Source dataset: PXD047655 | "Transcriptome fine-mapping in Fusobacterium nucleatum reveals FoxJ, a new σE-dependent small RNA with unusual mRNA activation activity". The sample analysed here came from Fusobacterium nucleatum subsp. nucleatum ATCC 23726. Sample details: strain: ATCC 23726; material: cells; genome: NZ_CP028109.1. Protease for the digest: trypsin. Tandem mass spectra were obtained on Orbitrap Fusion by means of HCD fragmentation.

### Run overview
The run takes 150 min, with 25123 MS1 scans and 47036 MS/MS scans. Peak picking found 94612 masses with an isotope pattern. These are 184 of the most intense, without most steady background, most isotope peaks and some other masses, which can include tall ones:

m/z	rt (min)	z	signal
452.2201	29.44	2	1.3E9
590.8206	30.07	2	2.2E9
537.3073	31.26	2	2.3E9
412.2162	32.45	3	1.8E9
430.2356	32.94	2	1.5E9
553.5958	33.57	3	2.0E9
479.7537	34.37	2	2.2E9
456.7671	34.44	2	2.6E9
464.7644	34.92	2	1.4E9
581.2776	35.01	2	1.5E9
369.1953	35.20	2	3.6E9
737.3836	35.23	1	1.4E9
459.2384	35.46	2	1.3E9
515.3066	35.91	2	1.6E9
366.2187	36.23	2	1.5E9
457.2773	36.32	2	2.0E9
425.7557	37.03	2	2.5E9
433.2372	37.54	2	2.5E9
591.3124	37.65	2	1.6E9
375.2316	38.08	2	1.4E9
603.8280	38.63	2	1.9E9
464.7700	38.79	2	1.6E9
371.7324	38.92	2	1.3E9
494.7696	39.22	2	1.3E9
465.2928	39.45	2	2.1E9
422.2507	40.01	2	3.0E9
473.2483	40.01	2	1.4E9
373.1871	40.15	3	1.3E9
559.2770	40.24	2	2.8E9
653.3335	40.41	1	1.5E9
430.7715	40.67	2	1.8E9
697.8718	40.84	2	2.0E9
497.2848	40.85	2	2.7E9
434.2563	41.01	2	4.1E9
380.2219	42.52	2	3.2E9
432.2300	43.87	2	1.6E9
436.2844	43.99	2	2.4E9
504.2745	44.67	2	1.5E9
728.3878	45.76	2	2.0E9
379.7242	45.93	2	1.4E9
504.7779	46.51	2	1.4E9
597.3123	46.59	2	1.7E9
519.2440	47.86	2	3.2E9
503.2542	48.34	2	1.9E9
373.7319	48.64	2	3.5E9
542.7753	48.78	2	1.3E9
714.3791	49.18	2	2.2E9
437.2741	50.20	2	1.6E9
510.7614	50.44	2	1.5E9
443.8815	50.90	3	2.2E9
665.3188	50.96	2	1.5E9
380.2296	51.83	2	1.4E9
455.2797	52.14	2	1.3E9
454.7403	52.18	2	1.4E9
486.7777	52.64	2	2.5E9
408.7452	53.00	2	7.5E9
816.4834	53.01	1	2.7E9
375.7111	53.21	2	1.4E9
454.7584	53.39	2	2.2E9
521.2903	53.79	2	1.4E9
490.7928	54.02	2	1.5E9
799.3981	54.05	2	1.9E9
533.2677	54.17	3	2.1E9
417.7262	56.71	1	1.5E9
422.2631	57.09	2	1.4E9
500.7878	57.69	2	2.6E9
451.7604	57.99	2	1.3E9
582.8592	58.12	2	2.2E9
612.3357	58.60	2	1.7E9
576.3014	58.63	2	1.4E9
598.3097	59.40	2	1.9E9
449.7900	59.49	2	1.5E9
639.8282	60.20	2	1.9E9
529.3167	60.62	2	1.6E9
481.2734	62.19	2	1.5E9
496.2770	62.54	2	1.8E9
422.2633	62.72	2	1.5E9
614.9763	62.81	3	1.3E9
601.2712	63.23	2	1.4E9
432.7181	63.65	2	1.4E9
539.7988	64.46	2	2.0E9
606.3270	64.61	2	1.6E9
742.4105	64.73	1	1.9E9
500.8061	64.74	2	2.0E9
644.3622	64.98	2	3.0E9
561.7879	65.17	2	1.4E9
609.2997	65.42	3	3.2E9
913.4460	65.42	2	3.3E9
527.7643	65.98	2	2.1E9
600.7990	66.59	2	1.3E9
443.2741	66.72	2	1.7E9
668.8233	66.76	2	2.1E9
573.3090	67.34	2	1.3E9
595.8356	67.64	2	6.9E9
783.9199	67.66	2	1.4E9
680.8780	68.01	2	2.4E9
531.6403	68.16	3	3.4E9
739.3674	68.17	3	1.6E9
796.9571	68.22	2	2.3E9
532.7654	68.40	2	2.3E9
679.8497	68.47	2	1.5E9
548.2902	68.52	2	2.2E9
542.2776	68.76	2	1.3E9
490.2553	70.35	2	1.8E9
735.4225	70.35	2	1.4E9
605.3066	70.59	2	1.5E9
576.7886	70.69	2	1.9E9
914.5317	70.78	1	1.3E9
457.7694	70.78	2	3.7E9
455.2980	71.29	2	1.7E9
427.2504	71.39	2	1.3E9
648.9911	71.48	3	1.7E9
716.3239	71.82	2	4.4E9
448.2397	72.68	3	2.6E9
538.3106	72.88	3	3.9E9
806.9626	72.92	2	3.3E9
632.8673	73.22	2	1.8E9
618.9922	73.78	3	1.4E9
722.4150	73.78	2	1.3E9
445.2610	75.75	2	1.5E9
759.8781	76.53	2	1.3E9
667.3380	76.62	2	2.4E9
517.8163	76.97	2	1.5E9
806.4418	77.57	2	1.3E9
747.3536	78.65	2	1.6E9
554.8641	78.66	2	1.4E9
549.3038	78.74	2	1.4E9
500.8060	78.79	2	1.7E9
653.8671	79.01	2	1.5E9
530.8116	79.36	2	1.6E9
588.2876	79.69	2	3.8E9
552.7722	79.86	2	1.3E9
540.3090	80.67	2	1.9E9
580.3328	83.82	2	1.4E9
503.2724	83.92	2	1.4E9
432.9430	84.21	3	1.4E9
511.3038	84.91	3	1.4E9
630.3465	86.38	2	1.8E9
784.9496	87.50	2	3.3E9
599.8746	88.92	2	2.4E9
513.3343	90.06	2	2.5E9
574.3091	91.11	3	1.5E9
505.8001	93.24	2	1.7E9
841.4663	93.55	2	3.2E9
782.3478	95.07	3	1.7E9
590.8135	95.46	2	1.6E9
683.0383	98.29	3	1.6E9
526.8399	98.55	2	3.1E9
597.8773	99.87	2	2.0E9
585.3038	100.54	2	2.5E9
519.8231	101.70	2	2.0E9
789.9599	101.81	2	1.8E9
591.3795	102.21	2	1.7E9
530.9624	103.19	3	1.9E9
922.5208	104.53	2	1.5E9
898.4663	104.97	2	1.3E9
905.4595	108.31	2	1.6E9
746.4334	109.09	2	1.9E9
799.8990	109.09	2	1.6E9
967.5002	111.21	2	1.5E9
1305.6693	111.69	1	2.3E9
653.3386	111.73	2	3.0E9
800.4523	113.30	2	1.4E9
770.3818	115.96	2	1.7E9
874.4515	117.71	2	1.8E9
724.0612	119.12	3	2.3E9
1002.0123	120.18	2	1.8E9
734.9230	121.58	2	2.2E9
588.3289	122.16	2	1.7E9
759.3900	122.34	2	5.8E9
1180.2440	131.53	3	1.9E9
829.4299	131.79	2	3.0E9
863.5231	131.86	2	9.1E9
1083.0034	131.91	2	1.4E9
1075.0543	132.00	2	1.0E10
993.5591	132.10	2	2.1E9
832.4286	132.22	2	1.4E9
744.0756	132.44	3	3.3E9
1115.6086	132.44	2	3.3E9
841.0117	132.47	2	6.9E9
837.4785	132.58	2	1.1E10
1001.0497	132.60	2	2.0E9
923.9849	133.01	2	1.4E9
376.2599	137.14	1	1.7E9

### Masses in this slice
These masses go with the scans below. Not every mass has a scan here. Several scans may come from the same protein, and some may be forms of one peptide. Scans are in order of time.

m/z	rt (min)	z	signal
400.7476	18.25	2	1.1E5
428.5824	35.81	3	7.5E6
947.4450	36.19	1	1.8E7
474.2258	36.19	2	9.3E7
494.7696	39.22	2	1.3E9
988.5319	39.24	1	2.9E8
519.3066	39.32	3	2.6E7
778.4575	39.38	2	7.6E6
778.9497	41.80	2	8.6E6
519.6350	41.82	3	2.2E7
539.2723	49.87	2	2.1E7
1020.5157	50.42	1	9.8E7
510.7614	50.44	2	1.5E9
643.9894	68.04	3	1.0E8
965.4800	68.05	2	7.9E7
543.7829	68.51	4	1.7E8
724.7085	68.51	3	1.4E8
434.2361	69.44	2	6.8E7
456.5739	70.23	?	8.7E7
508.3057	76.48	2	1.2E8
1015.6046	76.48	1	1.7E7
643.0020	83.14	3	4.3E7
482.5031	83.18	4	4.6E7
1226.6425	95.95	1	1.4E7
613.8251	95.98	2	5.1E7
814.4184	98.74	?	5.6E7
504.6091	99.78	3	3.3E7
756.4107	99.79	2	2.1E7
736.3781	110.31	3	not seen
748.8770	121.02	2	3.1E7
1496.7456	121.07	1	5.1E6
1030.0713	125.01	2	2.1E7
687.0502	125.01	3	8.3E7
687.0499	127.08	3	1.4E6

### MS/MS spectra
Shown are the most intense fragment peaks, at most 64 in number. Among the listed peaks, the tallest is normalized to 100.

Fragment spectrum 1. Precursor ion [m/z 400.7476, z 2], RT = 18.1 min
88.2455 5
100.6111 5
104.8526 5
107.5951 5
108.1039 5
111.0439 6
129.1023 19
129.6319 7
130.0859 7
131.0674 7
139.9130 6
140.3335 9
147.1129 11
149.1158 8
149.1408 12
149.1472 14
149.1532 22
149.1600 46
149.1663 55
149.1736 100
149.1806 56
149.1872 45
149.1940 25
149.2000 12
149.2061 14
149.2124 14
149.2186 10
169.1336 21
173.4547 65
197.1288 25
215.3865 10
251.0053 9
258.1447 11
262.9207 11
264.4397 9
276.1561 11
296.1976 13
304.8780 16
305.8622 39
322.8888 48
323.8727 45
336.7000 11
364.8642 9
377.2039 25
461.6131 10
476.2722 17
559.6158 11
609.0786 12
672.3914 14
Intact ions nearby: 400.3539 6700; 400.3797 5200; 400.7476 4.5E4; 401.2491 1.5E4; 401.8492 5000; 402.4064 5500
Top hit: KPVVTEK (prob. 90%)
From: Large ribosomal subunit protein uL23 (rplW, Q8RIF7)
Matched peaks: y1-H2O at 129.1023 | y1-NH3 at 130.0859 | y1 at 147.1129 | y2-H2O at 258.1447 | y2 at 276.1561 | y6++ at 336.7000 | y3 at 377.2039 | y4 at 476.2722 | y6 at 672.3914

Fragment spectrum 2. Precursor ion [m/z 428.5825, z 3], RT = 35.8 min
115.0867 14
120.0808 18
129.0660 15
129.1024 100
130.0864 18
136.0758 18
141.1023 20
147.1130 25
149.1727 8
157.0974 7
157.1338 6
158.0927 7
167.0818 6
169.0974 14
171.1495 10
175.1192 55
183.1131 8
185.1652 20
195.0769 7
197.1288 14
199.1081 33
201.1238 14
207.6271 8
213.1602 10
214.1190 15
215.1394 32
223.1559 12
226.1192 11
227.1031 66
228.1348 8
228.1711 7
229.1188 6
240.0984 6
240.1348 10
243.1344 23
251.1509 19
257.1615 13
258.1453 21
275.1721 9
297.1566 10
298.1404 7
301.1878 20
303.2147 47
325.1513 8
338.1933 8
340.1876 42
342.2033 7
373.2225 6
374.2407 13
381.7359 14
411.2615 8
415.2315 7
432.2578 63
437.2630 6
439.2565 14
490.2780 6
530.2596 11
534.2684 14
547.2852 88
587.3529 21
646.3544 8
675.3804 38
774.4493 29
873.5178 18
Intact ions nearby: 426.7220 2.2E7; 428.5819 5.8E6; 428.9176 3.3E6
Top hit: APEIVVKN[+0.9840]EKR (prob. 98%)
From: DNA-directed RNA polymerase subunit beta' (rpoC, Q8RHI7)
Matched peaks: a2 at 141.1023 | y1-NH3 at 158.0927 | b2 at 169.0974 | y1 at 175.1192 | y3-H2O++ at 207.6271 | b3 at 298.1404 | y2 at 303.2147 | y5++ at 338.1933 | int PEI at 340.1876 | int EIV at 342.2033 | y3-NH3 at 415.2315 | y3 at 432.2578 | y7++ at 437.2630 | int PEIV at 439.2565 | y4-NH3 at 530.2596 | y4 at 547.2852 | y5 at 675.3804 | y6 at 774.4493 | y7 at 873.5178

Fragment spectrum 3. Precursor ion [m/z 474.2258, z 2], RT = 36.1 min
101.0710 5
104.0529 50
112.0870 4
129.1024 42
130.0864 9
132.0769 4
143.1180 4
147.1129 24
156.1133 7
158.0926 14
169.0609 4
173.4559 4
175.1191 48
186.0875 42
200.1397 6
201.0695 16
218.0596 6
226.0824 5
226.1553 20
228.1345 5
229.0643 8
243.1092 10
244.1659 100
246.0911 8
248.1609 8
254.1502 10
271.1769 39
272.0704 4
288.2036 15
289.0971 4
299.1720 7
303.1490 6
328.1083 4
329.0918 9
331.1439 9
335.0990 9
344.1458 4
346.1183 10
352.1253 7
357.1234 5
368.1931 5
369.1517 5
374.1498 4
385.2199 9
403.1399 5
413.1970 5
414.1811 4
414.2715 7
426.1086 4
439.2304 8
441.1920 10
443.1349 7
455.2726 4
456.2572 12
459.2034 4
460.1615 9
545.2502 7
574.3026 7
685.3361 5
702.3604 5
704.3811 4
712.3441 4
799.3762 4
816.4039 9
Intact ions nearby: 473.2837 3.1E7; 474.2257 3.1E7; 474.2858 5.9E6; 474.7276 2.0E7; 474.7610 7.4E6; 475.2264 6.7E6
Top hit: MNQC[+57.0215]GIPK (prob. 99%)
From: DNA-directed RNA polymerase subunit beta' (rpoC, Q8RHI7)
Matched peaks: immonium Q at 101.0710 | immonium M at 104.0529 | y1-H2O at 129.1024 | y1-NH3 at 130.0864 | y1 at 147.1129 | y2-H2O at 226.1553 | b2-NH3 at 229.0643 | y2 at 244.1659 | b2 at 246.0911 | int C[+57.0215]GI at 331.1439 | int QC[+57.0215]G at 346.1183 | b3-NH3 at 357.1234 | b3 at 374.1498 | int NQC[+57.0215] at 403.1399 | y4 at 414.2715 | int QC[+57.0215]GI at 459.2034 | int NQC[+57.0215]G at 460.1615 | y5 at 574.3026 | y6-NH3 at 685.3361 | y6 at 702.3604 | y7-NH3 at 799.3762 | y7 at 816.4039

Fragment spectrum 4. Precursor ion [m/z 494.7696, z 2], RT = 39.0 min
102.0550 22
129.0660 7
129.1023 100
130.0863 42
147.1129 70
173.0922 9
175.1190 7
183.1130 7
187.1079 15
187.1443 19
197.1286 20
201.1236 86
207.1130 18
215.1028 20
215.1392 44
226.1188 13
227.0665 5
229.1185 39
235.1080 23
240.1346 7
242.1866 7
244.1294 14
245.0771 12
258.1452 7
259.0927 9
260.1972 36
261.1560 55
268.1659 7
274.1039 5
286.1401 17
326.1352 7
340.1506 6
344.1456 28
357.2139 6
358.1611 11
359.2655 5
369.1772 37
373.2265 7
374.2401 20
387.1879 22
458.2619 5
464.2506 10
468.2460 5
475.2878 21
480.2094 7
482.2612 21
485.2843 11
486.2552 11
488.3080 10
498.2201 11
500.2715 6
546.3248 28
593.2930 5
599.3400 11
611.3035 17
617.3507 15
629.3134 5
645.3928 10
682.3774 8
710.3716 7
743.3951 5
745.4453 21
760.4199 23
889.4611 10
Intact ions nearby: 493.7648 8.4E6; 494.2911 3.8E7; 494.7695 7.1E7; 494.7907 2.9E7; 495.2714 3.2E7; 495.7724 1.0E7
Top hit: VEDVATINK (prob. 99%)
From: Large ribosomal subunit protein uL23 (rplW, Q8RIF7)
Matched peaks: immonium E at 102.0550 | y1-H2O at 129.1023 | y1-NH3 at 130.0863 | y1 at 147.1129 | int AT at 173.0922 | int DV-CO at 187.1079 | int TI-CO at 187.1443 | int TI-H2O at 197.1286 | a2 at 201.1236 | int DV at 215.1028 | int TI at 215.1392 | int ED-H2O at 227.0665 | b2 at 229.1185 | y2-NH3 at 244.1294 | int ED at 245.0771 | y2 at 261.1560 | int DVA at 286.1401 | b3-H2O at 326.1352 | b3 at 344.1456 | y3-NH3 at 357.2139 | y3 at 374.2401 | int DVAT at 387.1879 | y4-NH3 at 458.2619 | y4 at 475.2878 | precursor-NH3++ at 486.2552 | y5 at 546.3248 | y6 at 645.3928 | b7-H2O at 710.3716 | y7-NH3 at 743.3951 | y7 at 760.4199 | y8 at 889.4611

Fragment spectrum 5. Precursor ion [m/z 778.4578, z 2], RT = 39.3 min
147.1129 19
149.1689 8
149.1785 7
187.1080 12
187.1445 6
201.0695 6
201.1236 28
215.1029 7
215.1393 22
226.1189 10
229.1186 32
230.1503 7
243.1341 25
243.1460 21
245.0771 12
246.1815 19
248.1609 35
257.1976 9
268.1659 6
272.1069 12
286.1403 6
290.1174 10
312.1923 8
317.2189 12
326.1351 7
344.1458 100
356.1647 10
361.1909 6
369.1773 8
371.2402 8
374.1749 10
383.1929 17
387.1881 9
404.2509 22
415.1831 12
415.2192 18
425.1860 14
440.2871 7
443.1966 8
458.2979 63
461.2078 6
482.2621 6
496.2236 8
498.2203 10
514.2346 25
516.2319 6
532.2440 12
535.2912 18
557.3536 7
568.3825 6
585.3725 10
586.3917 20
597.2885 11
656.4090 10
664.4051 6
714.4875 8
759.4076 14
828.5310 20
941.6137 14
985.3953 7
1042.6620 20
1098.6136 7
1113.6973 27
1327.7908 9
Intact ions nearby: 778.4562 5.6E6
Compared with scan 4, this peptide measures about 567.38 Da heavier. Recurring here: scan 4's b2, b3 and y1. Moved by the same mass: that scan's y2 to 828.5310 (y7 here), y3 to 941.6137 (y8 here), y4 to 1042.6620 (y9 here), y5 to 1113.6973 (y10 here), y7 to 1327.7908 (y12 here).
Top hit: VEDVATINKKPITK (prob. 99%)
From: Large ribosomal subunit protein uL23 (rplW, Q8RIF7)
Matched peaks: y1 at 147.1129 | int DV-CO at 187.1080 | int TI-CO at 187.1445 | a2 at 201.1236 | int DV at 215.1029 | int TI at 215.1393 | b2 at 229.1186 | y2-H2O at 230.1503 | int NK at 243.1460 | int ED at 245.0771 | y2 at 248.1609 | int KK at 257.1976 | int DVA at 286.1403 | int PIT at 312.1923 | b3-H2O at 326.1351 | b3 at 344.1458 | int NKK at 371.2402 | int DVAT at 387.1881 | int EDVA at 415.1831 | y4-H2O at 440.2871 | y4 at 458.2979 | y10++ at 557.3536 | y5-H2O at 568.3825 | y5 at 586.3917 | b6-H2O at 597.2885 | y12++ at 664.4051 | y6 at 714.4875 | y7 at 828.5310 | y8 at 941.6137 | y9 at 1042.6620 | b10 at 1098.6136 | y10 at 1113.6973 | y12 at 1327.7908

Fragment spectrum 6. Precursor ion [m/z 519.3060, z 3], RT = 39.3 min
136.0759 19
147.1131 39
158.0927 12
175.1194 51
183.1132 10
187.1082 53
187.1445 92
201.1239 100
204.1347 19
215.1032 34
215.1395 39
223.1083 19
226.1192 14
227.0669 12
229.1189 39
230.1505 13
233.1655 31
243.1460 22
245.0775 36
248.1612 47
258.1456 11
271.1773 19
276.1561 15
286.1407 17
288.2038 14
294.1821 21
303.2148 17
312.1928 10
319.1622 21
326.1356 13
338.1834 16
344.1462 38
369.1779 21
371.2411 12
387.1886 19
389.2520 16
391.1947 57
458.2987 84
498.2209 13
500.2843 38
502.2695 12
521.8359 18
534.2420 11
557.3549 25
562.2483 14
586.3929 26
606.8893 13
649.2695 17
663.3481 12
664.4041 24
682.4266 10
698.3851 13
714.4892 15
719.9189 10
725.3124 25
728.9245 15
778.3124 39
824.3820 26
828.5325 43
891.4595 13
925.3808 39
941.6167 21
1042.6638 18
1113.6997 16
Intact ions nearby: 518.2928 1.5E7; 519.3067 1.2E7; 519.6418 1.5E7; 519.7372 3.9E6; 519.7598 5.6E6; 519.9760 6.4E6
Same neutral mass as scan 5, in a different charge state and at about the same time. The peaks in common include that scan's y5, y6, y7, y8, y9, y10, y10++ and y12++.
Top hit: VEDVATINKKPITK (prob. 99%)
From: Large ribosomal subunit protein uL23 (rplW, Q8RIF7)
Matched peaks: y1 at 147.1131 | a2 at 201.1239 | b2 at 229.1189 | y2-H2O at 230.1505 | y2 at 248.1612 | int DVA at 286.1407 | int PIT-H2O at 294.1821 | int PIT at 312.1928 | b3-H2O at 326.1356 | b3 at 344.1462 | int NKK at 371.2411 | int DVAT at 387.1886 | y4 at 458.2987 | y9++ at 521.8359 | y10++ at 557.3549 | y5 at 586.3929 | y11++ at 606.8893 | y12++ at 664.4041 | y6 at 714.4892 | y13-H2O++ at 719.9189 | y13++ at 728.9245 | y7 at 828.5325 | y8 at 941.6167 | y9 at 1042.6638 | y10 at 1113.6997

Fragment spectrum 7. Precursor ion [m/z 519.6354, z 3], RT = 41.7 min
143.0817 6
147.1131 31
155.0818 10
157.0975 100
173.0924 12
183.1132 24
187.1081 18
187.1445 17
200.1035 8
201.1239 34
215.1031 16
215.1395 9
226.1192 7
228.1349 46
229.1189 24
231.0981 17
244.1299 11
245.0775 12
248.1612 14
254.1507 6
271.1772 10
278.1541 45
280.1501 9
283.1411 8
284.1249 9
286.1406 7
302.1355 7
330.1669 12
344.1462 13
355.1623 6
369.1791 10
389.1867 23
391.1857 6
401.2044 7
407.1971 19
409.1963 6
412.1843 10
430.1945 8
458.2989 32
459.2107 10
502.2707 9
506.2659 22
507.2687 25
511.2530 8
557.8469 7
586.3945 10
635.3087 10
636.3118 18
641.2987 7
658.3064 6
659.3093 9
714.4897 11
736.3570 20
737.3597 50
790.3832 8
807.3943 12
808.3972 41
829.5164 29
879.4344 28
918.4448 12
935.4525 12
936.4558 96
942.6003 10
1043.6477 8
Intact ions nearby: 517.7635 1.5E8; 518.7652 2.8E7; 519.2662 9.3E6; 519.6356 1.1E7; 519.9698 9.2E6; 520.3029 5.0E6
Compared with scan 5, the neutral mass is about 0.98 Da heavier. The peaks in common include scan 5's b2, b3, y1, y2, y4, y5 and y6. Moved by the same mass, divided by the ion's charge: scan 5's y7 to 829.5164, y8 to 942.6003, y9 to 1043.6477, y10++ to 557.8469.
Top hit: VEDVATIN[+0.9840]KKPITK (prob. 99%)
From: Large ribosomal subunit protein uL23 (rplW, Q8RIF7)
Matched peaks: y1 at 147.1131 | a2 at 201.1239 | b2 at 229.1189 | y2 at 248.1612 | b3 at 344.1462 | y4 at 458.2989 | y10++ at 557.8469 | y5 at 586.3945 | y6 at 714.4897 | y7 at 829.5164 | y8 at 942.6003 | y9 at 1043.6477

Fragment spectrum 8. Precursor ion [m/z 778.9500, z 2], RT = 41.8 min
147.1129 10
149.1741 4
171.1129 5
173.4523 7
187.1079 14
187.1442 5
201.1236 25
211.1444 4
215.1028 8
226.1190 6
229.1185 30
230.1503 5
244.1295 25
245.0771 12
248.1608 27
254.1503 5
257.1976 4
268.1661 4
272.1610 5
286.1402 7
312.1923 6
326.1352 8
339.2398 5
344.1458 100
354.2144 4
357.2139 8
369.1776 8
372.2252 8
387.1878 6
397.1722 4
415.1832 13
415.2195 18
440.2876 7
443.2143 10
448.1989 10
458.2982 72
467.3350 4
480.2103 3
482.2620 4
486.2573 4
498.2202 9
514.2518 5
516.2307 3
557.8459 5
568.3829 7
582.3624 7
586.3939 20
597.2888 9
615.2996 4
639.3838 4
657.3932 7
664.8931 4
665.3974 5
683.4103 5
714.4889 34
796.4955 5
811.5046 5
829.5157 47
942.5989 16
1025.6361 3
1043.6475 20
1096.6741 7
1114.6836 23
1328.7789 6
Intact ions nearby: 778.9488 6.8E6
The same neutral mass as scan 7, in a different charge state and at about the same time. The peaks in common include that scan's y2, y4, y5, y6, y7, y8, y9 and y10++.
Top hit: VEDVATIN[+0.9840]KKPITK (prob. 99%)
From: Large ribosomal subunit protein uL23 (rplW, Q8RIF7)
Matched peaks: y1 at 147.1129 | int VA at 171.1129 | int DV-CO at 187.1079 | a2 at 201.1236 | int PI at 211.1444 | int DV at 215.1028 | b2 at 229.1185 | y2-H2O at 230.1503 | int N[+0.9840]K at 244.1295 | int ED at 245.0771 | y2 at 248.1608 | int VAT-H2O at 254.1503 | int KK at 257.1976 | int VAT at 272.1610 | int DVA at 286.1402 | int PIT at 312.1923 | b3-H2O at 326.1352 | int KPI at 339.2398 | b3 at 344.1458 | int IN[+0.9840]K at 357.2139 | int N[+0.9840]KK at 372.2252 | int DVAT at 387.1878 | int EDVA at 415.1832 | a4 at 415.2195 | y4-H2O at 440.2876 | b4 at 443.2143 | y4 at 458.2982 | int KKPI at 467.3350 | b9++ at 486.2573 | b5 at 514.2518 | y10++ at 557.8459 | y5-H2O at 568.3829 | y5 at 586.3939 | b6-H2O at 597.2888 | b6 at 615.2996 | y12++ at 664.8931 | y12++ 13C at 665.3974 | y6 at 714.4889 | y7-H2O at 811.5046 | y7 at 829.5157 | y8 at 942.5989 | y9-H2O at 1025.6361 | y9 at 1043.6475 | y10-H2O at 1096.6741 | y10 at 1114.6836 | y12 at 1328.7789

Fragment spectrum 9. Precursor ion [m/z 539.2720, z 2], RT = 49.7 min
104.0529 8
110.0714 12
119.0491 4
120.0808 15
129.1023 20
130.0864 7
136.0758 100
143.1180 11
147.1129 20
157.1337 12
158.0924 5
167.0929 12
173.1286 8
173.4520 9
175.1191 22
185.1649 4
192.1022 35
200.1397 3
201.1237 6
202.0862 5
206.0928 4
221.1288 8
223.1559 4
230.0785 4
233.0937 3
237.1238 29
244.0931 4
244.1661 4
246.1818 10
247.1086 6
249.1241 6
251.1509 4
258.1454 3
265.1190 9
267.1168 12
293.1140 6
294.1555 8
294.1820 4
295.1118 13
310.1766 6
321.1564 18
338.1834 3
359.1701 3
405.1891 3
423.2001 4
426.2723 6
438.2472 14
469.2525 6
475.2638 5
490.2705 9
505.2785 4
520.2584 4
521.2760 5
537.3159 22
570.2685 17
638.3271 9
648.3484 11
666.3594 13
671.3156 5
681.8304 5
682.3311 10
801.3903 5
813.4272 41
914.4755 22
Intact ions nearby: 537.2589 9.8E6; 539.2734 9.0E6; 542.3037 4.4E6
Top hit: YTFEVH[+57.0215]PK (prob. 90%)
From: Large ribosomal subunit protein uL23 (rplW, Q8RIF7)
Matched peaks: immonium H at 110.0714 | immonium F at 120.0808 | y1-H2O at 129.1023 | y1-NH3 at 130.0864 | immonium Y at 136.0758 | y1 at 147.1129 | int TF-CO at 221.1288 | a2 at 237.1238 | y2 at 244.1661 | b2-H2O at 247.1086 | int TF at 249.1241 | b2 at 265.1190 | int VH[+57.0215] at 294.1555 | int EVH[+57.0215]-H2O at 405.1891 | int EVH[+57.0215] at 423.2001 | y3 at 438.2472 | y4 at 537.3159 | int FEVH[+57.0215] at 570.2685 | y5-H2O at 648.3484 | y5 at 666.3594 | y6 at 813.4272 | y7 at 914.4755

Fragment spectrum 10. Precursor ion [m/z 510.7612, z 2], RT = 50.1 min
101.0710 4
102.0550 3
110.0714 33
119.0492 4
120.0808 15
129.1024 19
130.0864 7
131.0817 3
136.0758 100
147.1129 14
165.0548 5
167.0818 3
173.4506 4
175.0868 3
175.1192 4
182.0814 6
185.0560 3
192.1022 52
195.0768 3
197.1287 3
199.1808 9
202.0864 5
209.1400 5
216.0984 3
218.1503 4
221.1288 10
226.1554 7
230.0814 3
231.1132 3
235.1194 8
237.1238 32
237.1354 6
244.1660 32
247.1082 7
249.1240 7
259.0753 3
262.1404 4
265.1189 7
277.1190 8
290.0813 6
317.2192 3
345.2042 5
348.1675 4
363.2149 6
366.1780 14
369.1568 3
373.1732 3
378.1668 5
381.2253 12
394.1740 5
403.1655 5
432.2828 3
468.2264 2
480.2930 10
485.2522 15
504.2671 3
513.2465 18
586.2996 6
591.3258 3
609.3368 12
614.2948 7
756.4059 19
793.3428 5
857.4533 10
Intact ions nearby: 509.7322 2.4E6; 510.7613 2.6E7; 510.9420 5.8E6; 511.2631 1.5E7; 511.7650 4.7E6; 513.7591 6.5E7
Against scan 9, this peptide measures about 57.02 Da lighter. The peaks in common include scan 9's b2, y1 and y2. Moved by the same mass: scan 9's y3 to 381.2253, y4 to 480.2930, y5 to 609.3368, y6 to 756.4059, y7 to 857.4533.
Top hit: YTFEVHPK (prob. 99%)
From: Large ribosomal subunit protein uL23 (rplW, Q8RIF7)
Matched peaks: immonium E at 102.0550 | immonium H at 110.0714 | immonium F at 120.0808 | y1-H2O at 129.1024 | y1-NH3 at 130.0864 | immonium Y at 136.0758 | y1 at 147.1129 | int VH-CO at 209.1400 | int TF-CO at 221.1288 | y2-H2O at 226.1554 | int TF-H2O at 231.1132 | int HP at 235.1194 | a2 at 237.1238 | int VH at 237.1354 | y2 at 244.1660 | b2-H2O at 247.1082 | int TF at 249.1240 | b2 at 265.1189 | int FE at 277.1190 | int EVH-H2O at 348.1675 | y3-H2O at 363.2149 | int EVH at 366.1780 | int TFE at 378.1668 | y3 at 381.2253 | b3-H2O at 394.1740 | y4 at 480.2930 | int FEVH at 513.2465 | y5-H2O at 591.3258 | y5 at 609.3368 | y6 at 756.4059 | y7 at 857.4533

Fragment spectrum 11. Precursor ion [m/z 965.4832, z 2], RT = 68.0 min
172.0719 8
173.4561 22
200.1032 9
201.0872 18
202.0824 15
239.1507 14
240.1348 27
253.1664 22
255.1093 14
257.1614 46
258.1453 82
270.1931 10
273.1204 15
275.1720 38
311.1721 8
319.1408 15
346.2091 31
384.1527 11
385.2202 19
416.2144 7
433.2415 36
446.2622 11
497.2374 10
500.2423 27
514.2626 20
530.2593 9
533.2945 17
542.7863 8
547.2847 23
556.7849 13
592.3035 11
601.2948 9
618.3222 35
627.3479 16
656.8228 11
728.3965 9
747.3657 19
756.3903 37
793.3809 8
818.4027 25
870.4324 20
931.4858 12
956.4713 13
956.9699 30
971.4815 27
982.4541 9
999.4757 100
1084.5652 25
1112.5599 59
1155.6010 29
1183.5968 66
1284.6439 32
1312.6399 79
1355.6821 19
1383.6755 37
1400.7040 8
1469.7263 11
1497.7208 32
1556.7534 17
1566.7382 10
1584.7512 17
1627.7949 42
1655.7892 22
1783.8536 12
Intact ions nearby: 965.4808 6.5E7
Top hit: LRDELENELAEANSAQK (prob. 99%)
From: DNA-directed RNA polymerase subunit beta' (rpoC, Q8RHI7)
Matched peaks: int AQ at 200.1032 | int AE at 201.0872 | int NS at 202.0824 | b2-NH3 at 253.1664 | int ANS-H2O at 255.1093 | y2-H2O at 257.1614 | y2-NH3 at 258.1453 | b2 at 270.1931 | int ANS at 273.1204 | y2 at 275.1720 | y3 at 346.2091 | b3 at 385.2202 | y4-NH3 at 416.2144 | y4 at 433.2415 | b4-NH3 at 497.2374 | b8++ at 500.2423 | b4 at 514.2626 | y5-NH3 at 530.2593 | y5 at 547.2847 | b9++ at 556.7849 | b10++ at 592.3035 | y6-NH3 at 601.2948 | y6 at 618.3222 | b5 at 627.3479 | b11++ at 656.8228 | a6 at 728.3965 | y7 at 747.3657 | b6 at 756.3903 | y8 at 818.4027 | b7 at 870.4324 | y9 at 931.4858 | precursor-H2O++ at 956.4713 | precursor-NH3++ at 956.9699 | a8 at 971.4815 | b8-NH3 at 982.4541 | b8 at 999.4757 | a9 at 1084.5652 | b9 at 1112.5599 | a10 at 1155.6010 | b10 at 1183.5968 | a11 at 1284.6439 | b11 at 1312.6399 | a12 at 1355.6821 | b12 at 1383.6755 | a13 at 1469.7263 | b13 at 1497.7208 | a14 at 1556.7534 | b14-H2O at 1566.7382 | b14 at 1584.7512 | a15 at 1627.7949 | b15 at 1655.7892 | b16 at 1783.8536

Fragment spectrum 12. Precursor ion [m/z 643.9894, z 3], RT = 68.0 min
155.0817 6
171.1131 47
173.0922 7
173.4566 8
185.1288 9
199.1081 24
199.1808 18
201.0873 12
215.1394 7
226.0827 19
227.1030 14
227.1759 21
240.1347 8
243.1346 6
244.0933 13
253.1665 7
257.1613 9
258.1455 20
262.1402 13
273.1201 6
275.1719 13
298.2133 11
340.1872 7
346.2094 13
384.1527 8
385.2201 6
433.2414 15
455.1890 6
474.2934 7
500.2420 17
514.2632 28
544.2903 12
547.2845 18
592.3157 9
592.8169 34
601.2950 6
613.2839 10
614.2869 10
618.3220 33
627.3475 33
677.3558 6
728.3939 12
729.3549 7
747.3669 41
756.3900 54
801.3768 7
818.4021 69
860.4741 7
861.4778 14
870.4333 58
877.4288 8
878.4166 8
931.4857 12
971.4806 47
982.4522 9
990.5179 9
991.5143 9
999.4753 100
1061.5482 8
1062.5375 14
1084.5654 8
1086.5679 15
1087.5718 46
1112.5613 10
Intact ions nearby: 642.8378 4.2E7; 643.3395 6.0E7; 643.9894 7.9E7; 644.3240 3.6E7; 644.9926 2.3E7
Same neutral mass as scan 11, in a different charge state and at about the same time. Recurring here: scan 11's y2, y3, y4, y5, y6, y7, y8 and y9.
Top hit: LRDELENELAEANSAQK (prob. 99%)
From: DNA-directed RNA polymerase subunit beta' (rpoC, Q8RHI7)
Matched peaks: int AE-CO at 173.0922 | int LA at 185.1288 | int AE at 201.0873 | int EL-CO at 215.1394 | int EN-H2O at 226.0827 | int EL at 243.1346 | int EN at 244.0933 | b2-NH3 at 253.1665 | y2-H2O at 257.1613 | y2-NH3 at 258.1455 | int ANS at 273.1201 | y2 at 275.1719 | y3 at 346.2094 | b3 at 385.2201 | y4 at 433.2414 | b8++ at 500.2420 | b4 at 514.2632 | y5 at 547.2845 | y6-NH3 at 601.2950 | y6 at 618.3220 | b5 at 627.3475 | a6 at 728.3939 | y7-H2O at 729.3549 | y7 at 747.3669 | b6 at 756.3900 | y8-NH3 at 801.3768 | y8 at 818.4021 | b7 at 870.4333 | y9 at 931.4857 | a8 at 971.4806 | b8-NH3 at 982.4522 | b8 at 999.4753 | a9 at 1084.5654 | b9 at 1112.5613

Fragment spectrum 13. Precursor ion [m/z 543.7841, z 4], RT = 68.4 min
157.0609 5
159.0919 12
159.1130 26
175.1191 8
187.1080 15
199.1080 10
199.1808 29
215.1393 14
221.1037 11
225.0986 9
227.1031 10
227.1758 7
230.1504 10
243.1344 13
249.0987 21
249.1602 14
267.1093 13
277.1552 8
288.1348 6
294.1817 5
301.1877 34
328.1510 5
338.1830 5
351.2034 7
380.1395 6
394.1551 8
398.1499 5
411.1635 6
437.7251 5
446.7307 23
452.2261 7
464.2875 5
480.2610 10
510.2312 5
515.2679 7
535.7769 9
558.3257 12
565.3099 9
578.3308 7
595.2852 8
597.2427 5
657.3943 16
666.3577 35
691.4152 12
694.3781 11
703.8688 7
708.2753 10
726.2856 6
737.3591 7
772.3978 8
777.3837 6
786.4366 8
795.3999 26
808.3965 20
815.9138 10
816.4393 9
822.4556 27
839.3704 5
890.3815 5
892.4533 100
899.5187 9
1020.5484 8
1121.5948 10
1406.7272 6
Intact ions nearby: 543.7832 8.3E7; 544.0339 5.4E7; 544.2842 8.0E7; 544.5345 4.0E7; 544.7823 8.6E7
Top hit: ILEWSHGEVTKPETINYR (prob. 99%)
From: DNA-directed RNA polymerase subunit beta' (rpoC, Q8RHI7)
Matched peaks: immonium W at 159.0919 | y1 at 175.1191 | int PE-CO at 199.1080 | a2 at 199.1808 | int TI at 215.1393 | int SH at 225.0986 | int PE at 227.1031 | b2 at 227.1758 | int TK at 230.1504 | int LE at 243.1344 | int PET at 328.1510 | y2 at 338.1830 | int SHGE at 411.1635 | y7-H2O++ at 437.7251 | y7++ at 446.7307 | y3 at 452.2261 | y13+++ at 515.2679 | y4 at 565.3099 | y5 at 666.3577 | y12++ at 703.8688 | y13++ at 772.3978 | y6-H2O at 777.3837 | y6 at 795.3999 | y14++ at 815.9138 | y7 at 892.4533 | y8 at 1020.5484 | y9 at 1121.5948 | y12 at 1406.7272

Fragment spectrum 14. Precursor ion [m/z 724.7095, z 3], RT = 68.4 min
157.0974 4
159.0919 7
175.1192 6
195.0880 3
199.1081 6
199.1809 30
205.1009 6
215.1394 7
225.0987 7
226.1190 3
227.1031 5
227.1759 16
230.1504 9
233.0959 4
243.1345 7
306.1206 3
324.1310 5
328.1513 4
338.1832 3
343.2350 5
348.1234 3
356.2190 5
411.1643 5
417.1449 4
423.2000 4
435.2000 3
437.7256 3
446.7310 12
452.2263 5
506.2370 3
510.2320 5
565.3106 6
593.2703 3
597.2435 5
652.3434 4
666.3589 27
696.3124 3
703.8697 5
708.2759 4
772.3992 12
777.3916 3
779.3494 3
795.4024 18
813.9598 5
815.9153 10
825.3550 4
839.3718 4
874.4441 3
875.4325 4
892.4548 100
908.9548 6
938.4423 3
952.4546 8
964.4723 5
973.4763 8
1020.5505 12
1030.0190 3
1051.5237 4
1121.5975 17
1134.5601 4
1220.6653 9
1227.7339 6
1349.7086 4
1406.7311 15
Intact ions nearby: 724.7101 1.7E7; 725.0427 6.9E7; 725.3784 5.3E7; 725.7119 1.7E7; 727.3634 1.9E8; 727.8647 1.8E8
The same neutral mass as scan 13, in a different charge state and at about the same time. Recurring here: scan 13's y7, y7++, y8, y9, y12, y12++, y13++ and y14++.
Top hit: ILEWSHGEVTKPETINYR (prob. 99%)
From: DNA-directed RNA polymerase subunit beta' (rpoC, Q8RHI7)
Matched peaks: immonium W at 159.0919 | y1 at 175.1192 | int HG at 195.0880 | int PE-CO at 199.1081 | a2 at 199.1809 | int TI at 215.1394 | int SH at 225.0987 | int PE at 227.1031 | b2 at 227.1759 | int TK at 230.1504 | int LE at 243.1345 | int HGE-H2O at 306.1206 | int HGE at 324.1310 | int PET at 328.1513 | y2 at 338.1832 | b3 at 356.2190 | int SHGE at 411.1643 | int HGEV at 423.2000 | y3-NH3 at 435.2000 | y7-H2O++ at 437.7256 | y7++ at 446.7310 | y3 at 452.2263 | y4 at 565.3106 | y5 at 666.3589 | y12++ at 703.8697 | y13++ at 772.3992 | y6-H2O at 777.3916 | y6 at 795.4024 | y14++ at 815.9153 | y7-H2O at 874.4441 | y7-NH3 at 875.4325 | y7 at 892.4548 | y15++ at 908.9548 | b8 at 952.4546 | y16-H2O++ at 964.4723 | y16++ at 973.4763 | y8 at 1020.5505 | y17++ at 1030.0190 | b9 at 1051.5237 | y9 at 1121.5975 | b10-H2O at 1134.5601 | y10 at 1220.6653 | y11 at 1349.7086 | y12 at 1406.7311

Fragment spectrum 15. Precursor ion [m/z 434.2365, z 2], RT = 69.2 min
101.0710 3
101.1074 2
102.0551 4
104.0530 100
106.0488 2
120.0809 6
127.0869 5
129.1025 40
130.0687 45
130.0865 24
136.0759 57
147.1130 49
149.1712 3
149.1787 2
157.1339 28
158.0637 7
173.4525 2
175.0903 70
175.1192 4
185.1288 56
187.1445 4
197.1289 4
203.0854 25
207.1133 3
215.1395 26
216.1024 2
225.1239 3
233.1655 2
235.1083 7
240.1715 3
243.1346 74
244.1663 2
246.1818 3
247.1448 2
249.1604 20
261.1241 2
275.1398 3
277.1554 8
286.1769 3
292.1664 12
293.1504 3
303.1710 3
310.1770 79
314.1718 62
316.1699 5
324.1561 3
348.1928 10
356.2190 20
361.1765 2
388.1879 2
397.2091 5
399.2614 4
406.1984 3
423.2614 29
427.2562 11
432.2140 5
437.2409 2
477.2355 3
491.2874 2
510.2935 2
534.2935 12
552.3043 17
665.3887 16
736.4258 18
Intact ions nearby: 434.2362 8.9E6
Top hit: MALELYK (prob. 99%)
From: DNA-directed RNA polymerase subunit beta' (rpoC, Q8RHI7)
Matched peaks: immonium K at 101.1074 | immonium E at 102.0551 | immonium M at 104.0530 | y1-H2O at 129.1025 | y1-NH3 at 130.0865 | immonium Y at 136.0759 | y1 at 147.1130 | int AL-CO at 157.1339 | a2 at 175.0903 | int AL at 185.1288 | b2 at 203.0854 | int LE-CO at 215.1395 | int LE-H2O at 225.1239 | int LE at 243.1346 | int LY-CO at 249.1604 | int LY at 277.1554 | y2-H2O at 292.1664 | y2-NH3 at 293.1504 | y2 at 310.1770 | int ALE at 314.1718 | b3 at 316.1699 | int LEL at 356.2190 | int ELY-H2O at 388.1879 | int ELY at 406.1984 | y3 at 423.2614 | int ALEL at 427.2562 | y4-H2O at 534.2935 | y4 at 552.3043 | y5 at 665.3887 | y6 at 736.4258

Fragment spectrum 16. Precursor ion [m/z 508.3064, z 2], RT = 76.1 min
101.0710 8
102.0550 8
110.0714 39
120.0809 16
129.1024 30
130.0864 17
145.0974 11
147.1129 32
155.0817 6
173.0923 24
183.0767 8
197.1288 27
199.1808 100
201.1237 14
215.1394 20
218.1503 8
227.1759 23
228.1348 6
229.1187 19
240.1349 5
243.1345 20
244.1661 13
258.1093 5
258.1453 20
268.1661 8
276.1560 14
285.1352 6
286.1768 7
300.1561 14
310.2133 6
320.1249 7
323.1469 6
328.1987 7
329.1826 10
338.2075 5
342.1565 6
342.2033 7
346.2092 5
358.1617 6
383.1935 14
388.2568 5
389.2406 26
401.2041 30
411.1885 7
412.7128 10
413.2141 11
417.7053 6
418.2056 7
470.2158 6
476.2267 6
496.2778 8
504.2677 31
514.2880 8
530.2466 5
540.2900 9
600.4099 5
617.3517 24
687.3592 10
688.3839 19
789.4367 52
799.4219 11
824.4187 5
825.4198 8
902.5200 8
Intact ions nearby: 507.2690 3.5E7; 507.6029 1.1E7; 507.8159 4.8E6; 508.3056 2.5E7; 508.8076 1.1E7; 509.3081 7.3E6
Top hit: LLTAIDLEK (prob. 99%)
From: DNA-directed RNA polymerase subunit beta' (rpoC, Q8RHI7)
Matched peaks: immonium E at 102.0550 | y1-H2O at 129.1024 | y1-NH3 at 130.0864 | int TA-CO at 145.0974 | y1 at 147.1129 | int TA-H2O at 155.0817 | int TA at 173.0923 | int LT-H2O at 197.1288 | a2 at 199.1808 | int ID-CO at 201.1237 | int LT at 215.1394 | b2 at 227.1759 | int ID at 229.1187 | int LE at 243.1345 | y2-H2O at 258.1453 | int LTA-H2O at 268.1661 | y2 at 276.1560 | int LTA at 286.1768 | int AID at 300.1561 | b3-H2O at 310.2133 | int IDL at 342.2033 | int DLE at 358.1617 | y3 at 389.2406 | int TAID at 401.2041 | y4 at 504.2677 | y5 at 617.3517 | y6 at 688.3839 | y7 at 789.4367 | y8 at 902.5200

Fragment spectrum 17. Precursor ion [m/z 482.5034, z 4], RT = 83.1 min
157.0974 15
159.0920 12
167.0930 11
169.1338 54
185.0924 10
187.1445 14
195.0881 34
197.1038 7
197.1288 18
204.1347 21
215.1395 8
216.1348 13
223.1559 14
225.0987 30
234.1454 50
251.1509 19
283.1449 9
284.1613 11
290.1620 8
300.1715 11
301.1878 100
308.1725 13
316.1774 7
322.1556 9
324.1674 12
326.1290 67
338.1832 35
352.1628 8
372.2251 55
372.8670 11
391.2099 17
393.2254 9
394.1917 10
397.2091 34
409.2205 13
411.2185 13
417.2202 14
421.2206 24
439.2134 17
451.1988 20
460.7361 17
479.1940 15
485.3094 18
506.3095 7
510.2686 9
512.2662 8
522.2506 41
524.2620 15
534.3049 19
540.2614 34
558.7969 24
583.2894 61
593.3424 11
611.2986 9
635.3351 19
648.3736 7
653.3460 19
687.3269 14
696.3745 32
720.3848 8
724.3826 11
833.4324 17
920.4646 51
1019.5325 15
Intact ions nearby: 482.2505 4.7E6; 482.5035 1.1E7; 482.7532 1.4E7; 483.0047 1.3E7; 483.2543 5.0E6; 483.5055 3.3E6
Top hit: MGHITLASPVSHIWYSK (prob. 99%)
From: DNA-directed RNA polymerase subunit beta' (rpoC, Q8RHI7)
Matched peaks: int SP-CO at 157.0974 | immonium W at 159.0920 | int GH-CO at 167.0930 | int PV-CO at 169.1338 | int SP at 185.0924 | int IT-CO at 187.1445 | int GH at 195.0881 | int SH-CO at 197.1038 | int PV at 197.1288 | int IT at 215.1395 | y2-H2O at 216.1348 | int HI-CO at 223.1559 | int SH at 225.0987 | y2 at 234.1454 | int HI at 251.1509 | y4-H2O++ at 283.1449 | int SPV at 284.1613 | int IW at 300.1715 | int GHI at 308.1725 | int VSH at 324.1674 | b3 at 326.1290 | int SHI at 338.1832 | y9+++ at 372.8670 | y3 at 397.2091 | int GHIT at 409.2205 | b12+++ at 411.2185 | y6++ at 417.2202 | int PVSH at 421.2206 | b4 at 439.2134 | y7++ at 460.7361 | y8++ at 510.2686 | a5 at 512.2662 | b5-H2O at 522.2506 | int SHIW at 524.2620 | int PVSHI at 534.3049 | b5 at 540.2614 | y9++ at 558.7969 | y4 at 583.2894 | b6-H2O at 635.3351 | b6 at 653.3460 | y5 at 696.3745 | int PVSHIW at 720.3848 | b7 at 724.3826 | y6 at 833.4324 | y7 at 920.4646 | y8 at 1019.5325

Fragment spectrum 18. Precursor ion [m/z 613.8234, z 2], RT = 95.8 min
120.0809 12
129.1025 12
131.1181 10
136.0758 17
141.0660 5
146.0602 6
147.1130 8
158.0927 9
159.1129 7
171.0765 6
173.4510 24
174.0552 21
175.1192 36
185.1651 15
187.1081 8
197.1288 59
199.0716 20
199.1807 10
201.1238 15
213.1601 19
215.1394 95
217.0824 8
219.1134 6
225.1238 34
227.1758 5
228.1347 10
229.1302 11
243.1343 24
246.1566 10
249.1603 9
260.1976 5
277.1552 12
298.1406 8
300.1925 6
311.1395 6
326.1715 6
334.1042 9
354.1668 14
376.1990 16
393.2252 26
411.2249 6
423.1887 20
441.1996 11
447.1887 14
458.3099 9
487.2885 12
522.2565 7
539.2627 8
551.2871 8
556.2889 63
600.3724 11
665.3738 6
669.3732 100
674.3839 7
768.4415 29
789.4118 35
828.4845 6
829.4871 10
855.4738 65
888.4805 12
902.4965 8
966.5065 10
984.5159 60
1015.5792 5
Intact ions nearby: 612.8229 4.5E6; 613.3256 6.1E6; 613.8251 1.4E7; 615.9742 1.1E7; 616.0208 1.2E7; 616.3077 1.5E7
Top hit: ELESVLYFAR (prob. 99%)
From: DNA-directed RNA polymerase subunit beta' (rpoC, Q8RHI7)
Matched peaks: immonium F at 120.0809 | immonium Y at 136.0758 | y1-NH3 at 158.0927 | int SV-CO at 159.1129 | y1 at 175.1192 | int VL-CO at 185.1651 | int SV at 187.1081 | int ES-H2O at 199.0716 | int VL at 213.1601 | a2 at 215.1394 | int ES at 217.0824 | int FA at 219.1134 | b2-H2O at 225.1238 | y2-NH3 at 229.1302 | b2 at 243.1343 | y2 at 246.1566 | int LY-CO at 249.1603 | int LY at 277.1552 | int SVL at 300.1925 | int YF at 311.1395 | b3-H2O at 354.1668 | y3-NH3 at 376.1990 | y3 at 393.2252 | b4-H2O at 441.1996 | y4-NH3 at 539.2627 | y4 at 556.2889 | y5 at 669.3732 | y6 at 768.4415 | y7 at 855.4738 | y8-H2O at 966.5065 | y8 at 984.5159

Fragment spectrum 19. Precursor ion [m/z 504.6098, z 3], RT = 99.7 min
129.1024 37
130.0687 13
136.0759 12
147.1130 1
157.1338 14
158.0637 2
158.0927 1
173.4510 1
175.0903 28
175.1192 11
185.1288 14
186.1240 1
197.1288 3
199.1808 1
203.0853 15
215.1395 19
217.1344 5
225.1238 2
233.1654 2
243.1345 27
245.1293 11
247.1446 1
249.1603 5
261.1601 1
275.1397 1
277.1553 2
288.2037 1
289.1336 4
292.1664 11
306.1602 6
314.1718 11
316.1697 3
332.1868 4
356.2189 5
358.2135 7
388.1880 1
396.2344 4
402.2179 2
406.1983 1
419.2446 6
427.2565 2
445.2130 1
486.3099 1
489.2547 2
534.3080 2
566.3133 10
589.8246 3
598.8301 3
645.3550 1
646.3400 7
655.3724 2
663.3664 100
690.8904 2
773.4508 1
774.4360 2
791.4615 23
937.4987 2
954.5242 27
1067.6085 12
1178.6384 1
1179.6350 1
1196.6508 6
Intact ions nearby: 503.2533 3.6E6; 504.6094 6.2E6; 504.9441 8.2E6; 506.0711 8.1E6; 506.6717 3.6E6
Against scan 15, the neutral mass is about 644.35 Da heavier. Shared peaks include that scan's b2 and b3. Shifted by that mass: scan 15's y1 to 791.4615 (y6 here), y2 to 954.5242 (y7 here), y3 to 1067.6085 (y8 here), y4 to 1196.6508 (y9 here).
Top hit: MALELYKPFIMR (prob. 99%)
From: DNA-directed RNA polymerase subunit beta' (rpoC, Q8RHI7)
Matched peaks: immonium Y at 136.0759 | int AL-CO at 157.1338 | y1-NH3 at 158.0927 | a2 at 175.0903 | y1 at 175.1192 | int AL at 185.1288 | b2 at 203.0853 | int LE-CO at 215.1395 | int PF-CO at 217.1344 | int LE-H2O at 225.1238 | int FI-CO at 233.1654 | int LE at 243.1345 | int PF at 245.1293 | int LY-CO at 249.1603 | int FI at 261.1601 | int LY at 277.1553 | y2-NH3 at 289.1336 | int YK at 292.1664 | y2 at 306.1602 | int ALE at 314.1718 | b3 at 316.1697 | y5++ at 332.1868 | int LEL at 356.2189 | int PFI at 358.2135 | int ELY-H2O at 388.1880 | y6++ at 396.2344 | y3-NH3 at 402.2179 | int ELY at 406.1983 | y3 at 419.2446 | int ALEL at 427.2565 | b4 at 445.2130 | int KPFI at 486.3099 | int PFIM at 489.2547 | y8++ at 534.3080 | y4 at 566.3133 | y9-H2O++ at 589.8246 | y9++ at 598.8301 | y5-NH3 at 646.3400 | y10++ at 655.3724 | y5 at 663.3664 | y11++ at 690.8904 | y6-NH3 at 774.4360 | y6 at 791.4615 | y7-NH3 at 937.4987 | y7 at 954.5242 | y8 at 1067.6085 | y9-H2O at 1178.6384 | y9-NH3 at 1179.6350 | y9 at 1196.6508

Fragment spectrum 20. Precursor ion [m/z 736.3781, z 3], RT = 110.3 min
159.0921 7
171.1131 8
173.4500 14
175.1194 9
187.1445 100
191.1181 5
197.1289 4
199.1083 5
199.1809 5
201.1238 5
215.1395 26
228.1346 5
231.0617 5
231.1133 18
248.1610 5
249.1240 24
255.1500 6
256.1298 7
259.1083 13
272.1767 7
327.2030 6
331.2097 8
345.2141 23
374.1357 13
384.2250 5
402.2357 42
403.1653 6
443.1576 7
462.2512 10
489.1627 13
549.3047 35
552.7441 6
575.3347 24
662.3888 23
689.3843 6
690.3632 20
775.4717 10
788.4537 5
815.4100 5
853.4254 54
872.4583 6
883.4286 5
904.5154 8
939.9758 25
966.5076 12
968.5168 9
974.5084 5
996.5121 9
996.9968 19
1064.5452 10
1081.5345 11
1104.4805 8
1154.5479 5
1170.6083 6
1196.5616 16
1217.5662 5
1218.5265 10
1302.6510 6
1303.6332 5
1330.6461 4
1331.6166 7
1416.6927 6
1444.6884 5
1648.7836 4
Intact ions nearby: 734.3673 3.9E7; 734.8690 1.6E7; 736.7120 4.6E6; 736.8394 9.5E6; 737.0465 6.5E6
Top hit: TLNPERDGLFC[+57.0215]EIIFGPTK (prob. 99%)
From: DNA-directed RNA polymerase subunit beta' (rpoC, Q8RHI7)
Matched peaks: int GL at 171.1131 | a2 at 187.1445 | b2-H2O at 197.1289 | int PT at 199.1083 | b2 at 215.1395 | int LN at 228.1346 | y2 at 248.1610 | int GPT at 256.1298 | y3-H2O at 327.2030 | y3 at 345.2141 | y4-H2O at 384.2250 | y4 at 402.2357 | int C[+57.0215]EI at 403.1653 | y5 at 549.3047 | y6 at 662.3888 | y7 at 775.4717 | b8 at 883.4286 | y8 at 904.5154 | y16++ at 939.9758 | a9 at 968.5168 | b9 at 996.5121 | y17++ at 996.9968 | y9 at 1064.5452

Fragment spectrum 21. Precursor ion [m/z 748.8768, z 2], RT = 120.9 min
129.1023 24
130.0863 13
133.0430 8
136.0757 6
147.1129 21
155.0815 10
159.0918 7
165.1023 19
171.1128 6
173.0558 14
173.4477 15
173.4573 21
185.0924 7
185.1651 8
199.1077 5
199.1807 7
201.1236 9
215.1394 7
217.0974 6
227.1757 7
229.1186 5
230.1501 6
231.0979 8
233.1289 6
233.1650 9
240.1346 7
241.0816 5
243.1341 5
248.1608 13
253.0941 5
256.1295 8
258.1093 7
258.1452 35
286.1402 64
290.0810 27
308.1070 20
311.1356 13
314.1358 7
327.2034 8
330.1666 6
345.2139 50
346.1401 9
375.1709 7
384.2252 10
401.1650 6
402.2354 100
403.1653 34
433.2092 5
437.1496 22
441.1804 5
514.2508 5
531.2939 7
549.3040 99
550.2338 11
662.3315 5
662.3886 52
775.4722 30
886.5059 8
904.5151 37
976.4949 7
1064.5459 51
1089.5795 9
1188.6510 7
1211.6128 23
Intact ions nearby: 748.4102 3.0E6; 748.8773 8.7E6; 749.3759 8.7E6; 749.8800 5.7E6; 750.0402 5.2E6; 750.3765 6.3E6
Against scan 20, this peptide measures about 710.37 Da lighter. The peaks in common include scan 20's y2, y3, y4, y5, y6, y7, y8 and y9. Shifted by that mass: that scan's b8 to 173.0558 (b2 here), b9 to 286.1402 (b3 here).
Top hit: DGLFC[+57.0215]EIIFGPTK (prob. 99%)
From: DNA-directed RNA polymerase subunit beta' (rpoC, Q8RHI7)
Matched peaks: y1-H2O at 129.1023 | y1-NH3 at 130.0863 | immonium C(cam) at 133.0430 | y1 at 147.1129 | int GP at 155.0815 | int GL at 171.1128 | b2 at 173.0558 | int PT at 199.1077 | int II-CO at 199.1807 | int EI-CO at 215.1394 | int II at 227.1757 | y2-H2O at 230.1501 | int EI at 243.1341 | y2 at 248.1608 | int GPT at 256.1295 | a3 at 258.1452 | b3 at 286.1402 | int C[+57.0215]E at 290.0810 | int FC[+57.0215] at 308.1070 | y3-H2O at 327.2034 | y3 at 345.2139 | y4-H2O at 384.2252 | y4 at 402.2354 | int C[+57.0215]EI at 403.1653 | b4 at 433.2092 | int FC[+57.0215]E at 437.1496 | y5-H2O at 531.2939 | y5 at 549.3040 | int LFC[+57.0215]E at 550.2338 | y6 at 662.3886 | y7 at 775.4722 | y8-H2O at 886.5059 | y8 at 904.5151 | y9 at 1064.5459 | y10 at 1211.6128

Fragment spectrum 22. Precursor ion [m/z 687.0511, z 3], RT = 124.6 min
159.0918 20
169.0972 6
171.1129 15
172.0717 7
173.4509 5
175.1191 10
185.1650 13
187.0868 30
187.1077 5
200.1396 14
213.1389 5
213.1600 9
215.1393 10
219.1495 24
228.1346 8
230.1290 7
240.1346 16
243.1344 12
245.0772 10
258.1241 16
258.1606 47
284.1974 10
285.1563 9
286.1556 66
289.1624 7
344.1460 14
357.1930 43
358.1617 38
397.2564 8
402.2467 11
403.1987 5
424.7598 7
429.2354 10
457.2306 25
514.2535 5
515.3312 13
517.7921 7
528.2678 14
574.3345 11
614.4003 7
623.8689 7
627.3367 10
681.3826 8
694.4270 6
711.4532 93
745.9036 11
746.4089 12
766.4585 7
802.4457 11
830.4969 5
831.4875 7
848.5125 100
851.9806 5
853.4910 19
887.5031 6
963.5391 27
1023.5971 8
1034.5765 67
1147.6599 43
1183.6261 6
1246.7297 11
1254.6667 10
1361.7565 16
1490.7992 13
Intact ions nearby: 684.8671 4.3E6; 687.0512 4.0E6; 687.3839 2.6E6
Top hit: VWAVIEDVIADHPVLLNR (prob. 99%)
From: DNA-directed RNA polymerase subunit beta' (rpoC, Q8RHI7)
Matched peaks: immonium W at 159.0918 | int AV at 171.1129 | y1 at 175.1191 | int VI-CO at 185.1650 | int LN-CO at 200.1396 | int VI at 213.1600 | int IE-CO at 215.1393 | int LN at 228.1346 | int WA-CO at 230.1290 | int IE at 243.1344 | int ED at 245.0772 | int WA at 258.1241 | a2 at 258.1606 | int AVI at 284.1974 | b2 at 286.1556 | y2 at 289.1624 | int EDV at 344.1460 | b3 at 357.1930 | int IED at 358.1617 | y3 at 402.2467 | y7++ at 424.7598 | int VIED at 457.2306 | y4 at 515.3312 | y9++ at 517.7921 | y10++ at 574.3345 | y5 at 614.4003 | y11++ at 623.8689 | y12++ at 681.3826 | y6-NH3 at 694.4270 | y6 at 711.4532 | y13++ at 745.9036 | y13++ 13C at 746.4089 | y14++ at 802.4457 | y7-NH3 at 831.4875 | y7 at 848.5125 | y15++ at 851.9806 | y16++ at 887.5031 | y8 at 963.5391 | y9 at 1034.5765 | y10 at 1147.6599 | y11 at 1246.7297 | y12 at 1361.7565 | y13 at 1490.7992

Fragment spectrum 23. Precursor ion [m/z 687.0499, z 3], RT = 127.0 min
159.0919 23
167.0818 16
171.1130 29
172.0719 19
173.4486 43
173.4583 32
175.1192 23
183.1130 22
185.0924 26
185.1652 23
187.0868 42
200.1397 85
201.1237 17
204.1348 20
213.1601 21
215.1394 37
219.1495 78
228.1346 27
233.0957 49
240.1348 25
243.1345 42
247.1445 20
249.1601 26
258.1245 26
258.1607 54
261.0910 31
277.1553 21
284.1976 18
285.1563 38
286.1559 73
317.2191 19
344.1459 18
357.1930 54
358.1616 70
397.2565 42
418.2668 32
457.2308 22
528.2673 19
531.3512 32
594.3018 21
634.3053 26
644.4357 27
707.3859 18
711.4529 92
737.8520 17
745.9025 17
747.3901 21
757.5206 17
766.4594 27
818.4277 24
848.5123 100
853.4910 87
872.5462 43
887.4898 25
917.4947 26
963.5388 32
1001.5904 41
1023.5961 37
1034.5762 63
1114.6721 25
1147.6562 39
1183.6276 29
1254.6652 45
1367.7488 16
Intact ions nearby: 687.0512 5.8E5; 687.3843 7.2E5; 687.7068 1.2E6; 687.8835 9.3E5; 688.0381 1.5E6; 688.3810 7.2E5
The same precursor as scan 22, but 2 min later. Shared peaks include scan 22's y1, y6, y7, y8, y9, y10, y13++ and y16++.
Top hit: VWAVIEDVIADHPVLLNR (prob. 99%)
From: DNA-directed RNA polymerase subunit beta' (rpoC, Q8RHI7)
Matched peaks: immonium W at 159.0919 | y1 at 175.1192 | a2 at 258.1607 | int AVI at 284.1976 | b2 at 286.1559 | int EDV at 344.1459 | b3 at 357.1930 | int IED at 358.1616 | int VIED at 457.2308 | y6 at 711.4529 | y13++ at 745.9025 | y7 at 848.5123 | y16++ at 887.4898 | y8 at 963.5388 | y9 at 1034.5762 | y10 at 1147.6562
Likely co-fragmented peptide: FVGNLYIAC[+57.0215]GISGALQHLK/3 at m/z 687.71, with b2 at 247.1445 | y3 at 397.2565 | y7 at 766.4594 | y8 at 853.4910 | y10 at 1023.5961 | y11 at 1183.6276 | y12 at 1254.6652 | y13 at 1367.7488

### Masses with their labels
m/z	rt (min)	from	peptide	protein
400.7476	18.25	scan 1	KPVVTEK	rplW
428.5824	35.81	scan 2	APEIVVKN[+0.9840]EKR	rpoC
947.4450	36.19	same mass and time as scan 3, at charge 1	MNQC[+57.0215]GIPK	rpoC
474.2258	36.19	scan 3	MNQC[+57.0215]GIPK	rpoC
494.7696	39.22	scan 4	VEDVATINK	rplW
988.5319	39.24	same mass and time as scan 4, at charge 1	VEDVATINK	rplW
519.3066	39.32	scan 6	VEDVATINKKPITK	rplW
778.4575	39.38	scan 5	VEDVATINKKPITK	rplW
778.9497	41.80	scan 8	VEDVATIN[+0.9840]KKPITK	rplW
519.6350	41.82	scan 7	VEDVATIN[+0.9840]KKPITK	rplW
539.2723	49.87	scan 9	YTFEVH[+57.0215]PK	rplW
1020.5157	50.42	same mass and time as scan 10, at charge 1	YTFEVHPK	rplW
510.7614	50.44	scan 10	YTFEVHPK	rplW
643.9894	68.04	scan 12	LRDELENELAEANSAQK	rpoC
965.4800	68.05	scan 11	LRDELENELAEANSAQK	rpoC
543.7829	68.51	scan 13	ILEWSHGEVTKPETINYR	rpoC
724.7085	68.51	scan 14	ILEWSHGEVTKPETINYR	rpoC
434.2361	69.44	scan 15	MALELYK	rpoC
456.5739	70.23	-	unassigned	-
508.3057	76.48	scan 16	LLTAIDLEK	rpoC
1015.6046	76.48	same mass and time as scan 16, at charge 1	LLTAIDLEK	rpoC
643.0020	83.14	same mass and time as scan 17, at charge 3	MGHITLASPVSHIWYSK	rpoC
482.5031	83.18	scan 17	MGHITLASPVSHIWYSK	rpoC
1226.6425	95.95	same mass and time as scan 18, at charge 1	ELESVLYFAR	rpoC
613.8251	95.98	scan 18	ELESVLYFAR	rpoC
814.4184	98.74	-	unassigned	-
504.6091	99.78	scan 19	MALELYKPFIMR	rpoC
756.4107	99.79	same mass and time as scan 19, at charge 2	MALELYKPFIMR	rpoC
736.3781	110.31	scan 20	TLNPERDGLFC[+57.0215]EIIFGPTK	rpoC
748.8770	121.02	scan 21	DGLFC[+57.0215]EIIFGPTK	rpoC
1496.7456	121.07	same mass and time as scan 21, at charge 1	DGLFC[+57.0215]EIIFGPTK	rpoC
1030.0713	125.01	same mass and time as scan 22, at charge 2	VWAVIEDVIADHPVLLNR	rpoC
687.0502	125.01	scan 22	VWAVIEDVIADHPVLLNR	rpoC
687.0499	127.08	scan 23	VWAVIEDVIADHPVLLNR	rpoC

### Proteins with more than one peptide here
- Scans 1, 4, 5, 6, 7, 8, 9 and 10: 4 peptides of Large ribosomal subunit protein uL23 (rplW, Q8RIF7). These scans cover residues 9-15, 26-33 and 51-64 of its 95 residues.
- Scans 2, 3, 11, 12, 13, 14, 15, 16, 17, 18, 19, 20, 21, 22 and 23: 12 peptides of DNA-directed RNA polymerase subunit beta' (rpoC, Q8RHI7). These scans cover residues 19-55, 91-107, 123-132, 177-202, 276-286, 352-359, 361-372 and 397-414 of its 1319 residues.